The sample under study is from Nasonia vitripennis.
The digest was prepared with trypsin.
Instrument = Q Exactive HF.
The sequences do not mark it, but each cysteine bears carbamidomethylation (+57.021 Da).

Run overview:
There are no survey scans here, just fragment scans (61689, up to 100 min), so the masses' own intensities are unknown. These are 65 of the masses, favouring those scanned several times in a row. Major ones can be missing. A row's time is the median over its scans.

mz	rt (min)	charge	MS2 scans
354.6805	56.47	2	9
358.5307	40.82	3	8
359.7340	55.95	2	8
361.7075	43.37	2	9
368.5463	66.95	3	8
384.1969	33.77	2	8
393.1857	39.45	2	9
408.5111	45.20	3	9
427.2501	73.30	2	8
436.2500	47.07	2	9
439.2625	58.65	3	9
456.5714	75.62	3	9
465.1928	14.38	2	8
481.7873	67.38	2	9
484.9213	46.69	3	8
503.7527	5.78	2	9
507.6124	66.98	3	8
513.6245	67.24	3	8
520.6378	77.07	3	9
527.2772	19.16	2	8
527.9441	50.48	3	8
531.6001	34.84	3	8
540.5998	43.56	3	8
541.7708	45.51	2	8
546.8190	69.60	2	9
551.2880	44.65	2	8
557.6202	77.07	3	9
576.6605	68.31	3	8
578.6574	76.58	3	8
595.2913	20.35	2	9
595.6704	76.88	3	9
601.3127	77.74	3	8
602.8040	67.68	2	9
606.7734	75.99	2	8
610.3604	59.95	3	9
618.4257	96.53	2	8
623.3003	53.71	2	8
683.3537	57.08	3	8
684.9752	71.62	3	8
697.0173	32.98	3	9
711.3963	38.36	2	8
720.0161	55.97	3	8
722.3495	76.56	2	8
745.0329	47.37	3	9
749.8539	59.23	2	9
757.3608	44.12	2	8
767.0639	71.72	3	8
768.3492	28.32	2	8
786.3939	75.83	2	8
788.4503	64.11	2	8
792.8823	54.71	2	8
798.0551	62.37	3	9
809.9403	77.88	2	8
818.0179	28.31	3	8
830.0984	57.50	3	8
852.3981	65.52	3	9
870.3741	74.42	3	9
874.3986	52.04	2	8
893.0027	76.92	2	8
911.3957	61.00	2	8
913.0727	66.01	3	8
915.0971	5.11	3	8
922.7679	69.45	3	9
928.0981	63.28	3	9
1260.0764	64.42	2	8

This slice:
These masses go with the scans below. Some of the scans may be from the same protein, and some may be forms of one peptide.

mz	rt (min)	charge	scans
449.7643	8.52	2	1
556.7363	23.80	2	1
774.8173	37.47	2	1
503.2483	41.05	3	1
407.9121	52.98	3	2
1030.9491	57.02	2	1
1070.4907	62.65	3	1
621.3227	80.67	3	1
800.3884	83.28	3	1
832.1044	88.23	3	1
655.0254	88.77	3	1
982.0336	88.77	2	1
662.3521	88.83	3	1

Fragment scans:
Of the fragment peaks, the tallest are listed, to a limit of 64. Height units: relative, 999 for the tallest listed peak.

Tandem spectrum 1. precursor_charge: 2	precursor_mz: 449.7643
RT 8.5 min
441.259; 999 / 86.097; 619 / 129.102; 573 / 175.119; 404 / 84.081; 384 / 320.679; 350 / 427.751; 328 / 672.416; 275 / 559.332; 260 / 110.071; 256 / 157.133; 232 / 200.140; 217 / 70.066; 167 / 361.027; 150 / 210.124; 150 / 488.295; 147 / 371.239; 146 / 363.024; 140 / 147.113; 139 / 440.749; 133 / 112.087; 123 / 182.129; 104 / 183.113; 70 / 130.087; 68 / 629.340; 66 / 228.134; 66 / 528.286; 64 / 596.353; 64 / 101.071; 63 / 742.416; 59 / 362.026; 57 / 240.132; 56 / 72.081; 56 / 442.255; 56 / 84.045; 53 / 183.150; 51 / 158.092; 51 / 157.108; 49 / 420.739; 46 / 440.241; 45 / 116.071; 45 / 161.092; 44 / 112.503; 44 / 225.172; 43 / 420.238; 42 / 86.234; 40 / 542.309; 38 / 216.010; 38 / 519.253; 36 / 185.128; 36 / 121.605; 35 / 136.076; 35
Candidate: RLTPQQR
ID confidence: firm, 99%
From: RNA helicase (A0A7M7GA21)
Ion assignments:
* 70.066 = imm P
* 84.045 = imm Q-NH3
* 86.097 = imm L/I
* 101.071 = imm Q
* 112.087 = imm R-NH3
* 157.108 = y1-H2O
* 158.092 = y1-NH3
* 175.119 = y1
* 371.239 = b3
* 441.259 = precursor-NH3++
* 528.286 = y4
* 596.353 = b5
* 629.340 = y5
* 742.416 = y6

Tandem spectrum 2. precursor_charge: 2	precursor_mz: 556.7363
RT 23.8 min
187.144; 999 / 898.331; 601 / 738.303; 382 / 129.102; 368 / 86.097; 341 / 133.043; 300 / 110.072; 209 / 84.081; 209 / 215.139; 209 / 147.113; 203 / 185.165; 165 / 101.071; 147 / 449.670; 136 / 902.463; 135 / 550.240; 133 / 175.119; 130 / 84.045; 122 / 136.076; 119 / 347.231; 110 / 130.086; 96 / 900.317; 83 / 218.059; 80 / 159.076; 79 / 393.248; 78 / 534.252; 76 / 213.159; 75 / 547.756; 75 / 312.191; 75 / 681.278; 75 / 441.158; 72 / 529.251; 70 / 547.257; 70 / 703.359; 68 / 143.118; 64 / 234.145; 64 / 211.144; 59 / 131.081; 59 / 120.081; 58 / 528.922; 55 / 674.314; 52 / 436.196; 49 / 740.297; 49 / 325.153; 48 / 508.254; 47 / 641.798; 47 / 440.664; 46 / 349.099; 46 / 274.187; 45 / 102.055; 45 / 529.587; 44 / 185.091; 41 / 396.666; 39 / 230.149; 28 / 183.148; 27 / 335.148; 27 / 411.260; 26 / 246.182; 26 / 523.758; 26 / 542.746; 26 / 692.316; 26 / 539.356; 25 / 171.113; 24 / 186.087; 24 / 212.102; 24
Candidate: TLCGMNTCR
ID confidence: firm, 99%
From: RNA helicase (A0A7M7GA21)
Ion assignments:
* 86.097 = imm L/I
* 133.043 = imm C(cam)
* 175.119 = y1
* 187.144 = a2
* 215.139 = b2
* 218.059 = internal-CG
* 335.148 = y2
* 349.099 = internal-CGM
* 436.196 = y3
* 440.664 = y7-H2O++
* 441.158 = y7-NH3++
* 449.670 = y7++
* 550.240 = y4
* 681.278 = y5
* 738.303 = y6
* 898.331 = y7

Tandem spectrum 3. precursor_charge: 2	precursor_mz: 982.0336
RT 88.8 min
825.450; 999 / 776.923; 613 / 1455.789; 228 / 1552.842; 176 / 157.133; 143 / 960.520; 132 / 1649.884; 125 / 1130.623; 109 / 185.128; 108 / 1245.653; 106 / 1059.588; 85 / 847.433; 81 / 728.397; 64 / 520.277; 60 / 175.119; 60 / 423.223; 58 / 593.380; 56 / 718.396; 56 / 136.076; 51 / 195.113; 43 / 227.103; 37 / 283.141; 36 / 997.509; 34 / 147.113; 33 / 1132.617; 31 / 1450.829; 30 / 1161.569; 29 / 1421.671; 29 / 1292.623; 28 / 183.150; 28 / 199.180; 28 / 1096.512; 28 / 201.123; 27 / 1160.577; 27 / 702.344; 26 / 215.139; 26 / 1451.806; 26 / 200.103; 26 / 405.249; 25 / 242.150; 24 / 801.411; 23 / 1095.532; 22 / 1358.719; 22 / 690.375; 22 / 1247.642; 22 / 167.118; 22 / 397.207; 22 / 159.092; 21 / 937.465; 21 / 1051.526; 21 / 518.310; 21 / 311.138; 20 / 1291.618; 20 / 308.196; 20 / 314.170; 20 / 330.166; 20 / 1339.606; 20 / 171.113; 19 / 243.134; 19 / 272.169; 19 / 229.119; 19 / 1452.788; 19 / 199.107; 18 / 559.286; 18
Candidate: AIEPPPIDAVIEAEVMLR
ID confidence: firm, 99%
From: RNA helicase (A0A7M7GA21)
Ion assignments:
* 157.133 = a2
* 167.118 = b2-H2O
* 171.113 = internal-AV
* 175.119 = y1
* 185.128 = b2
* 195.113 = internal-PP
* 199.107 = internal-EP-CO
* 201.123 = internal-ID-CO
* 215.139 = internal-IE-CO
* 227.103 = internal-EP
* 229.119 = internal-ID
* 243.134 = internal-IE
* 308.196 = internal-PPI
* 314.170 = b3
* 397.207 = internal-PIDA
* 405.249 = internal-PPPI
* 423.223 = internal-PPID
* 518.310 = y4
* 520.277 = internal-PPPID
* 718.396 = y6
* 728.397 = y13++
* 776.923 = y14++
* 825.450 = y15++
* 847.433 = y7
* 960.520 = y8
* 1059.588 = y9
* 1130.623 = y10
* 1455.789 = y13
* 1552.842 = y14
* 1649.884 = y15

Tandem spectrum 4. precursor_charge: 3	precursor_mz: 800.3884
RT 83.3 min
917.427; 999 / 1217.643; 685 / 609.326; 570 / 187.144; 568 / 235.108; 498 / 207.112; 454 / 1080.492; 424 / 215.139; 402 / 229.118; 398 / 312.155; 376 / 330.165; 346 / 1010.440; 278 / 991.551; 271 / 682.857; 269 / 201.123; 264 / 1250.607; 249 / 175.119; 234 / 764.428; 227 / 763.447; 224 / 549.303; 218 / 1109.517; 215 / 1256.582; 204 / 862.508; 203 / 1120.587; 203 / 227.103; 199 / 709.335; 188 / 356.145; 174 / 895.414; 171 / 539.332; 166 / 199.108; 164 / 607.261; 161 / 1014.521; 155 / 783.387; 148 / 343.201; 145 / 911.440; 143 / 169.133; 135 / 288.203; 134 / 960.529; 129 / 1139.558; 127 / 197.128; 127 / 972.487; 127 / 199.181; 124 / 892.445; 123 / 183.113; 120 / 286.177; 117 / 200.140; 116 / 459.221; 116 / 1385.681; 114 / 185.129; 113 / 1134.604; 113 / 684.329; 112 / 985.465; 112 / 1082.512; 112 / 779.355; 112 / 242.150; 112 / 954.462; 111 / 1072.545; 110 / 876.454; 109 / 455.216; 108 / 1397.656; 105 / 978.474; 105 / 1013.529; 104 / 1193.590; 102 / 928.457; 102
Candidate: LDTITALLCM[Oxidation]GLYPNVCYHK picked at isotope +1
ID confidence: good, 90%
From: RNA helicase (A0A7M7GA21)
Ion assignments:
* 201.123 = a2
* 229.118 = b2
* 286.177 = internal-ITA
* 312.155 = b3-H2O
* 330.165 = b3
* 459.221 = y7++
* 607.261 = y4
* 917.427 = y7
* 978.474 = y16++
* 1080.492 = y8
* 1193.590 = y9
* 1250.607 = y10
* 1397.656 = y11

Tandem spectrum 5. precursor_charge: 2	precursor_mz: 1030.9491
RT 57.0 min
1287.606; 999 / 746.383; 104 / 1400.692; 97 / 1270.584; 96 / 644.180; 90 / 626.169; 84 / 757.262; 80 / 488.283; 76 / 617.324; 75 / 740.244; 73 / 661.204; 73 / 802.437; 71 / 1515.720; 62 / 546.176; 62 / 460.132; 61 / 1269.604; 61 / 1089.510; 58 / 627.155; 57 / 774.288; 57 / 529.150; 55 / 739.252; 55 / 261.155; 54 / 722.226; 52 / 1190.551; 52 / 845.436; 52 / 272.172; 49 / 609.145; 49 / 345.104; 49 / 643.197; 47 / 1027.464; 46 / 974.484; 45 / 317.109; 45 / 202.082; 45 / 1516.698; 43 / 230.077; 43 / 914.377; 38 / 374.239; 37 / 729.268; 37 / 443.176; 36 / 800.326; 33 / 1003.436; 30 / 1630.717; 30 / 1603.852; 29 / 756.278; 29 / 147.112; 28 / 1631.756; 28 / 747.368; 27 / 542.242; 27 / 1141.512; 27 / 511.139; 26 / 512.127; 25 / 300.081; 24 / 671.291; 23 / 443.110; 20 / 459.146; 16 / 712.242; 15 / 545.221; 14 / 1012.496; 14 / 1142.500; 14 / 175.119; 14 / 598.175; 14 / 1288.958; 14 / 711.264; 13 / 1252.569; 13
Candidate: SNDNDDLPTDEVEENLNK
ID confidence: firm, 99%
From: RNA helicase (A0A7M7GA21)
Ion assignments:
* 147.112 = y1
* 202.082 = b2
* 230.077 = internal-ND
* 261.155 = y2
* 300.081 = b3-NH3
* 317.109 = b3
* 345.104 = internal-DND
* 374.239 = y3
* 443.176 = internal-PTDE
* 459.146 = internal-NDND
* 460.132 = internal-DNDD
* 488.283 = y4
* 529.150 = b5-NH3
* 542.242 = internal-PTDEV
* 546.176 = b5
* 617.324 = y5
* 643.197 = b6-H2O
* 644.180 = b6-NH3
* 661.204 = b6
* 671.291 = internal-PTDEVE
* 756.278 = b7-H2O
* 757.262 = b7-NH3
* 774.288 = b7
* 845.436 = y7
* 974.484 = y8
* 1089.510 = y9
* 1190.551 = y10
* 1269.604 = y11-H2O
* 1270.584 = y11-NH3
* 1287.606 = y11
* 1400.692 = y12
* 1515.720 = y13

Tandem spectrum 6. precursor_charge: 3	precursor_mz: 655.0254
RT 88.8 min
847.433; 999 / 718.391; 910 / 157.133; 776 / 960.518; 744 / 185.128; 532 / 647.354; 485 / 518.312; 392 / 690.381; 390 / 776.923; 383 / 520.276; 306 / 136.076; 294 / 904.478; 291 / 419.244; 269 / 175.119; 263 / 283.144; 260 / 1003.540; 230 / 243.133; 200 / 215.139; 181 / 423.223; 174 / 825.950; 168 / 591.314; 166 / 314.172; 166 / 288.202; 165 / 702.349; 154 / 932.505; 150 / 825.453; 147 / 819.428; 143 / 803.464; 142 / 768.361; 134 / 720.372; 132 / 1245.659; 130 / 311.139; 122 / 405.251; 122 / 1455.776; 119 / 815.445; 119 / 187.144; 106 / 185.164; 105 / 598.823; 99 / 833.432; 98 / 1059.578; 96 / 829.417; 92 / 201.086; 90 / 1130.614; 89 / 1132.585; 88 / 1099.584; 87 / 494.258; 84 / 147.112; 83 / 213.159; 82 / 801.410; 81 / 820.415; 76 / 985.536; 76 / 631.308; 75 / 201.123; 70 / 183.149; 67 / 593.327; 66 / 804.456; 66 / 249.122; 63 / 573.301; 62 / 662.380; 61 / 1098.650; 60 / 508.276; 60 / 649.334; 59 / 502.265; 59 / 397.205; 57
Same neutral mass as scan 3, at another charge and at about the same time. Shared peaks include scan 3's y6, y7, y8, y9, y10, y13, y14++ and y15++.
Candidate: AIEPPPIDAVIEAEVMLR
ID confidence: firm, 99%
From: RNA helicase (A0A7M7GA21)
Ion assignments:
* 157.133 = a2
* 175.119 = y1
* 185.128 = b2
* 185.164 = internal-VI-CO
* 201.086 = internal-EA
* 213.159 = internal-VI
* 215.139 = internal-IE-CO
* 243.133 = internal-IE
* 288.202 = y2
* 314.172 = b3
* 397.205 = internal-PIDA
* 405.251 = internal-PPPI
* 419.244 = y3
* 423.223 = internal-PPID
* 494.258 = internal-PPIDA
* 508.276 = b5
* 518.312 = y4
* 520.276 = internal-PPPID
* 591.314 = internal-PPPIDA
* 593.327 = internal-PPIDAV
* 647.354 = y5
* 718.391 = y6
* 776.923 = y14++
* 825.453 = y15++
* 825.950 = y15++ isotope
* 829.417 = y7-H2O
* 833.432 = b8
* 847.433 = y7
* 904.478 = b9
* 960.518 = y8
* 985.536 = b10-H2O
* 1003.540 = b10
* 1059.578 = y9
* 1130.614 = y10
* 1245.659 = b12
* 1455.776 = y13

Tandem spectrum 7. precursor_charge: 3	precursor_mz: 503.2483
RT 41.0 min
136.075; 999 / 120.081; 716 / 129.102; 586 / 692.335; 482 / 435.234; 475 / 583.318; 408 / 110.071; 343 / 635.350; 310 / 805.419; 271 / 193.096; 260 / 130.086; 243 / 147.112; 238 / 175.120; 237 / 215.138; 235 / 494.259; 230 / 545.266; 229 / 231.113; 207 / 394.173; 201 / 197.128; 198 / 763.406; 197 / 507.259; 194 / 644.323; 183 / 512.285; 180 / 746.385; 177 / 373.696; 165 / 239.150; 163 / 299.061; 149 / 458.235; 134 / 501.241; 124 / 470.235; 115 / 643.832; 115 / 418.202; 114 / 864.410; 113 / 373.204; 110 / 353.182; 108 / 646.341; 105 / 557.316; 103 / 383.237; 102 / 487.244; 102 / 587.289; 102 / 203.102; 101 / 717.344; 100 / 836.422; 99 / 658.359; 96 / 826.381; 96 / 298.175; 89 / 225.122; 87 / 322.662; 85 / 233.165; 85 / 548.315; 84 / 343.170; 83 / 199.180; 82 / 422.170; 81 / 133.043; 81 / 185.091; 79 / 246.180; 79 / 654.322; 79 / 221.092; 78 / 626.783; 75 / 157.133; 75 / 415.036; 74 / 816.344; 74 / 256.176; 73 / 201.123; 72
Candidate: VRPGFCFHLCSK
ID confidence: firm, 99%
From: RNA helicase (A0A7M7GA21)
Ion assignments:
* 110.071 = imm H
* 120.081 = b2-NH3++
* 129.102 = y1-H2O
* 130.086 = y1-NH3
* 133.043 = imm C(cam)
* 147.112 = y1
* 239.150 = b2-NH3
* 256.176 = b2
* 322.662 = y5++
* 394.173 = y3
* 501.241 = b8++
* 507.259 = y4
* 557.316 = b5
* 626.783 = y10++
* 644.323 = y5
* 717.344 = b6
* 836.422 = a7
* 864.410 = b7

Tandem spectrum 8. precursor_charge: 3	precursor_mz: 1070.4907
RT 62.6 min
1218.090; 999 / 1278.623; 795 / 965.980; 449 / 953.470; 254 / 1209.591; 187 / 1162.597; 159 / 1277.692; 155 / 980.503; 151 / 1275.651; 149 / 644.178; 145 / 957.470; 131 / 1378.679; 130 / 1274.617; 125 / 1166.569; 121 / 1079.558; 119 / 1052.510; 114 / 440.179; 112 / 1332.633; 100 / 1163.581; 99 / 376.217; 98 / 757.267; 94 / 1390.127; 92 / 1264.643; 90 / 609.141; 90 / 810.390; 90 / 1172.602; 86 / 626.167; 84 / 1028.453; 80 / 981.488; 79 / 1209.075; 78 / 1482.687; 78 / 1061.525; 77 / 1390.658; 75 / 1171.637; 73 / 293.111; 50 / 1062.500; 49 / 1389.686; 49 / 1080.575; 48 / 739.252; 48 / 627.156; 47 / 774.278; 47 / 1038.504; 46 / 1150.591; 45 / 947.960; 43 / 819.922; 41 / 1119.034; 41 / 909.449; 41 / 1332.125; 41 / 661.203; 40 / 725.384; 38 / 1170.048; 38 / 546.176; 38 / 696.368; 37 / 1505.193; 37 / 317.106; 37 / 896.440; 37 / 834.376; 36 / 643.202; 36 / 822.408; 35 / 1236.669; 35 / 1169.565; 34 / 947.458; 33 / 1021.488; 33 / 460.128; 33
Candidate: SNDNDDLPTDEVEENLNKNVGGNYSVQTK picked at isotope +1
ID confidence: good, 90%
From: RNA helicase (A0A7M7GA21)
Ion assignments:
* 317.106 = b3
* 376.217 = y3
* 460.128 = internal-DNDD
* 546.176 = b5
* 643.202 = b6-H2O
* 644.178 = b6-NH3
* 661.203 = b6
* 725.384 = y6
* 757.267 = b7-NH3
* 774.278 = b7
* 822.408 = y7-NH3
* 896.440 = y8
* 947.458 = y17++
* 947.960 = y17++ isotope
* 953.470 = y9
* 1052.510 = y19-H2O++
* 1061.525 = y19++
* 1119.034 = y20++
* 1166.569 = y11
* 1169.565 = y21++
* 1209.075 = y22-H2O++
* 1209.591 = y22-NH3++
* 1218.090 = y22++
* 1274.617 = y23++
* 1332.125 = y24++
* 1332.633 = y24++ isotope

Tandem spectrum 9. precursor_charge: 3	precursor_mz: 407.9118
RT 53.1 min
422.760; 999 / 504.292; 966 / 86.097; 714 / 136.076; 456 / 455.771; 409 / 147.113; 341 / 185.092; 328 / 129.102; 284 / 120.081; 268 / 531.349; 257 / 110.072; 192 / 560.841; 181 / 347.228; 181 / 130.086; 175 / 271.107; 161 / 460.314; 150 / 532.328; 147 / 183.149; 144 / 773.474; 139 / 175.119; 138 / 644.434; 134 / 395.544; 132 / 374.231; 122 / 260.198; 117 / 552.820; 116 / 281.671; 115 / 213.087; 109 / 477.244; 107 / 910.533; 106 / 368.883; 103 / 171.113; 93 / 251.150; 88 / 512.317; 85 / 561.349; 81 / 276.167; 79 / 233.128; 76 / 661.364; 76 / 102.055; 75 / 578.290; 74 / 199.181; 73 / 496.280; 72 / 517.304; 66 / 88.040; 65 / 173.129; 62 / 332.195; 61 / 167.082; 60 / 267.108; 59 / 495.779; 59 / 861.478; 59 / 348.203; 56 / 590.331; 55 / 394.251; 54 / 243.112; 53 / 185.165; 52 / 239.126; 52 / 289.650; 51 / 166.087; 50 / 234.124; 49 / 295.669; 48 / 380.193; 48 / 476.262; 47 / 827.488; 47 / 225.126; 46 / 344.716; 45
Candidate: TPLHELALSIK
ID confidence: firm, 99%
From: RNA helicase (A0A7M7GA21)
Ion assignments:
* 86.097 = imm L/I
* 102.055 = imm E
* 110.072 = imm H
* 129.102 = y1-H2O
* 130.086 = y1-NH3
* 147.113 = y1
* 171.113 = a2
* 225.126 = b4++
* 260.198 = y2
* 289.650 = b5++
* 347.228 = y3
* 348.203 = internal-PLH
* 374.231 = y10+++
* 380.193 = internal-LHE
* 455.771 = y8++
* 460.314 = y4
* 477.244 = internal-PLHE
* 512.317 = y9++
* 531.349 = y5
* 560.841 = y10++
* 578.290 = b5
* 590.331 = internal-PLHEL
* 644.434 = y6
* 661.364 = internal-PLHELA
* 773.474 = y7
* 910.533 = y8

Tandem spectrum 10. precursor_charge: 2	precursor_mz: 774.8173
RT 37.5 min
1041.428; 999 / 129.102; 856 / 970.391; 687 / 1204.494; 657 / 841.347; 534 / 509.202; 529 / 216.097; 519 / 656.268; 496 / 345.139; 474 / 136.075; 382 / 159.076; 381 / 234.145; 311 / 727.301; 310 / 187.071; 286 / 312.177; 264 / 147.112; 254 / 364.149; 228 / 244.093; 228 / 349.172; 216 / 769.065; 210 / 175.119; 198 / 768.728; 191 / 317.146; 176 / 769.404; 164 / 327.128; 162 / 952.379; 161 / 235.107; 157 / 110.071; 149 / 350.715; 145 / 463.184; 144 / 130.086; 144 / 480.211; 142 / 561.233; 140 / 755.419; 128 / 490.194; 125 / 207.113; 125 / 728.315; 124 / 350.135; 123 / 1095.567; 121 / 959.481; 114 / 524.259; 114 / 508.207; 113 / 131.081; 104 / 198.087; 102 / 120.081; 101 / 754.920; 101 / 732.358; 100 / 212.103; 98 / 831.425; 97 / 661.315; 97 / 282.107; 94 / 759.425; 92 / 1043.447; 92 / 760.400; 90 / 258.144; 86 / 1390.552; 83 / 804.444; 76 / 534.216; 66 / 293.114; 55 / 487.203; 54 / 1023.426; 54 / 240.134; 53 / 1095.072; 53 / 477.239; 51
Candidate: TGGEYAENAFCDSK
ID confidence: firm, 99%
From: RNA helicase (A0A7M7GA21)
Ion assignments:
* 120.081 = imm F
* 129.102 = y1-H2O
* 130.086 = y1-NH3
* 131.081 = a2
* 136.075 = imm Y
* 147.112 = y1
* 159.076 = b2
* 187.071 = internal-GE
* 198.087 = b3-H2O
* 207.113 = internal-YA-CO
* 216.097 = b3
* 234.145 = y2
* 235.107 = internal-YA
* 244.093 = internal-EN
* 293.114 = internal-EY
* 317.146 = a4
* 327.128 = b4-H2O
* 345.139 = b4
* 349.172 = y3
* 350.135 = internal-GEY
* 364.149 = internal-EYA
* 480.211 = a5
* 490.194 = b5-H2O
* 508.207 = b5
* 509.202 = y4
* 561.233 = b6-H2O
* 656.268 = y5
* 727.301 = y6
* 841.347 = y7
* 952.379 = y8-H2O
* 970.391 = y8
* 1023.426 = y9-H2O
* 1041.428 = y9
* 1204.494 = y10
* 1390.552 = y12

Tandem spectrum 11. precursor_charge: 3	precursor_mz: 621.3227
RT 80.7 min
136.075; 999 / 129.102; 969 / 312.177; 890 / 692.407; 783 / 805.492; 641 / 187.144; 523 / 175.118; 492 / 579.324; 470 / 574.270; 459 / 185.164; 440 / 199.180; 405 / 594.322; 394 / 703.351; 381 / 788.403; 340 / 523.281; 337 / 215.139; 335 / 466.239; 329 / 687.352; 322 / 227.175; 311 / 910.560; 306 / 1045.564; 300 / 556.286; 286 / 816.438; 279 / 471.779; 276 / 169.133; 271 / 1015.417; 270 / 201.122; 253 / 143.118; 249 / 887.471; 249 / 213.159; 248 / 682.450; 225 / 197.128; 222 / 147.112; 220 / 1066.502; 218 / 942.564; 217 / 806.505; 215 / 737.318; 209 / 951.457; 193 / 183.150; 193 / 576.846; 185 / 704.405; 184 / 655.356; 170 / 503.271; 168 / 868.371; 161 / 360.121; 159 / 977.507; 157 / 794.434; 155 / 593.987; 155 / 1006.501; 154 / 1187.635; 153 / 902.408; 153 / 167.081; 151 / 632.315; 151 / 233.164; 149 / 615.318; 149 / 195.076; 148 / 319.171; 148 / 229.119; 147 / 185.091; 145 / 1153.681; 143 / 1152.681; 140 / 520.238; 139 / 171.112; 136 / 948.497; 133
Candidate: QM[Oxidation]TM[Oxidation]VSPLHLLLFGSR
ID confidence: good, 90%
From: RNA helicase (A0A7M7GA21)
Ion assignments:
* 175.118 = y1
* 319.171 = y3
* 360.121 = b3-NH3
* 466.239 = y4
* 471.779 = y8++
* 520.238 = b9-H2O++
* 576.846 = y10++
* 579.324 = y5
* 615.318 = precursor-H2O+++
* 692.407 = y6
* 805.492 = y7
* 902.408 = b8-H2O
* 1152.681 = y10
* 1153.681 = y10 isotope
Probably co-isolated: AVCMLSNTTAIAEAWAR/3 at m/z 622.31, with b2 171.112, y4 503.271, y5 632.315, y6 703.351, y7 816.438, y8 887.471

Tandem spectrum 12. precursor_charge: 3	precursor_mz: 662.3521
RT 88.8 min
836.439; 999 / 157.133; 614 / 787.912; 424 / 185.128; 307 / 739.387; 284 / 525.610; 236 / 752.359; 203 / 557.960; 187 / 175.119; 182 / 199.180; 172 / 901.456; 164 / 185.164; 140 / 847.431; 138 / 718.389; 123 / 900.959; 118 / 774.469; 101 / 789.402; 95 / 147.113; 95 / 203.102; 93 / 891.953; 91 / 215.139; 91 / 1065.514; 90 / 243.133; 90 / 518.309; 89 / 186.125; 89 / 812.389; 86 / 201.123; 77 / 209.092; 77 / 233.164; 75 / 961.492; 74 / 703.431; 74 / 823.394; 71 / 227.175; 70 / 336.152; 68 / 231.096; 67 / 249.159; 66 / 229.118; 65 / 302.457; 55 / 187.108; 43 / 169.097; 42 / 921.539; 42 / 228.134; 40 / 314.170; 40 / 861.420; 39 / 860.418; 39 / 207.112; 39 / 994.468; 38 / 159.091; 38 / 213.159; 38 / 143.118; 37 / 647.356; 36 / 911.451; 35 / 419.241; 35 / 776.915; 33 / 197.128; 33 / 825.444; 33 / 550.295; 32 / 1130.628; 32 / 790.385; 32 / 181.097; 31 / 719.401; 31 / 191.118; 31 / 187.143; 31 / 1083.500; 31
Compared with scan 6, the neutral mass is about 21.98 Da heavier. Shared peaks include that scan's b3, y1, y3, y4, y5, y6, y7 and y10. Shifted by that mass, divided by the ion's charge: that scan's y14++ to 787.912, y15++ to 836.439.
Candidate: AIEPPPIDAVIEAEVMLR and a sodium ion in place of a proton (+21.982 Da), position not fixed by the fragments
ID confidence: good, 90%
From: RNA helicase (A0A7M7GA21)
Ion assignments:
* 157.133 = a2
* 175.119 = y1
* 185.128 = b2
* 185.164 = internal-VI-CO
* 201.123 = internal-EV-CO
* 213.159 = internal-VI
* 215.139 = internal-IE-CO
* 229.118 = internal-EV
* 243.133 = internal-IE
* 314.170 = b3
* 419.241 = y3
* 518.309 = y4
* 557.960 = y15+++
* 647.356 = y5
* 718.389 = y6
* 739.387 = y13++
* 787.912 = y14++
* 836.439 = y15++
* 847.431 = y7
* 891.953 = y16-H2O++
* 900.959 = y16++
* 901.456 = y16++ isotope
* 1130.628 = y10

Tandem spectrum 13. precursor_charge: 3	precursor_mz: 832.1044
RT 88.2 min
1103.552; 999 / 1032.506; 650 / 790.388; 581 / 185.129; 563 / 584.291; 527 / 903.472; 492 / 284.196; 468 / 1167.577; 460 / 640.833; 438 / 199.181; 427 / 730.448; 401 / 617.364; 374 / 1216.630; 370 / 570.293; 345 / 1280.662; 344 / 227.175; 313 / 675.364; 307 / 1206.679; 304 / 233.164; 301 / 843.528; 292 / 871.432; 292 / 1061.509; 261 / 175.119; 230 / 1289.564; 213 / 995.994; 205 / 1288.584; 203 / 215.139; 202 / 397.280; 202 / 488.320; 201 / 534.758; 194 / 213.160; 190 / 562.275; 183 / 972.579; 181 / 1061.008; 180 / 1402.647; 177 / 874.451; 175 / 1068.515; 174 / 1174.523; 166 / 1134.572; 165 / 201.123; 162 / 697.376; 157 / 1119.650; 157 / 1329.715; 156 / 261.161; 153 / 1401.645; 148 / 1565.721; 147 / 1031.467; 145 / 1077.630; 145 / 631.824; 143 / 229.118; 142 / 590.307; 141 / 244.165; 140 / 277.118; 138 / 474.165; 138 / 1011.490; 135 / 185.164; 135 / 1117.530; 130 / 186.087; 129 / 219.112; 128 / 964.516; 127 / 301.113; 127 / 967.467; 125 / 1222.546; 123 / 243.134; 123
Candidate: NAMEQLTEKEISFELIESLLR picked at isotope +1
ID confidence: firm, 99%
From: RNA helicase (A0A7M7GA21)
Ion assignments:
* 175.119 = y1
* 186.087 = b2
* 488.320 = y4
* 617.364 = y5
* 730.448 = y6
* 843.528 = y7
* 972.579 = y8
* 1103.552 = b19++
* 1119.650 = y9
* 1174.523 = b10
* 1206.679 = y10

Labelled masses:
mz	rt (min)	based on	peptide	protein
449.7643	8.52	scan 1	RLTPQQR	RNA helicase (A0A7M7GA21)
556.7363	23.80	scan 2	TLCGMNTCR	RNA helicase (A0A7M7GA21)
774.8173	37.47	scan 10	TGGEYAENAFCDSK	RNA helicase (A0A7M7GA21)
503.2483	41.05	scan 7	VRPGFCFHLCSK	RNA helicase (A0A7M7GA21)
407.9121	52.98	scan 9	TPLHELALSIK	RNA helicase (A0A7M7GA21)
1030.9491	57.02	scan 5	SNDNDDLPTDEVEENLNK	RNA helicase (A0A7M7GA21)
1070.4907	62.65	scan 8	SNDNDDLPTDEVEENLNKNVGGNYSVQTK picked at isotope +1	RNA helicase (A0A7M7GA21)
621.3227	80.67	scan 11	QM[Oxidation]TM[Oxidation]VSPLHLLLFGSR	RNA helicase (A0A7M7GA21)
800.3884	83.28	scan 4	LDTITALLCM[Oxidation]GLYPNVCYHK picked at isotope +1	RNA helicase (A0A7M7GA21)
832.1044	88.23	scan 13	NAMEQLTEKEISFELIESLLR picked at isotope +1	RNA helicase (A0A7M7GA21)
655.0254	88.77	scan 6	AIEPPPIDAVIEAEVMLR	RNA helicase (A0A7M7GA21)
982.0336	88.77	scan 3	AIEPPPIDAVIEAEVMLR	RNA helicase (A0A7M7GA21)
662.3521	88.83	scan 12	AIEPPPIDAVIEAEVMLR with a sodium ion in place of a proton (+21.982 Da); the site is not settled	RNA helicase (A0A7M7GA21)

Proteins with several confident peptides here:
- Scans 1, 2, 3, 4, 5, 6, 7, 8, 9, 10, 11, 12 and 13: 11 peptides of RNA helicase (A0A7M7GA21). These scans cover residues 598-647, 773-784, 801-811, 825-842, 907-913, 938-951, 997-1016, 1065-1080 and 1144-1152 of its 1259 residues.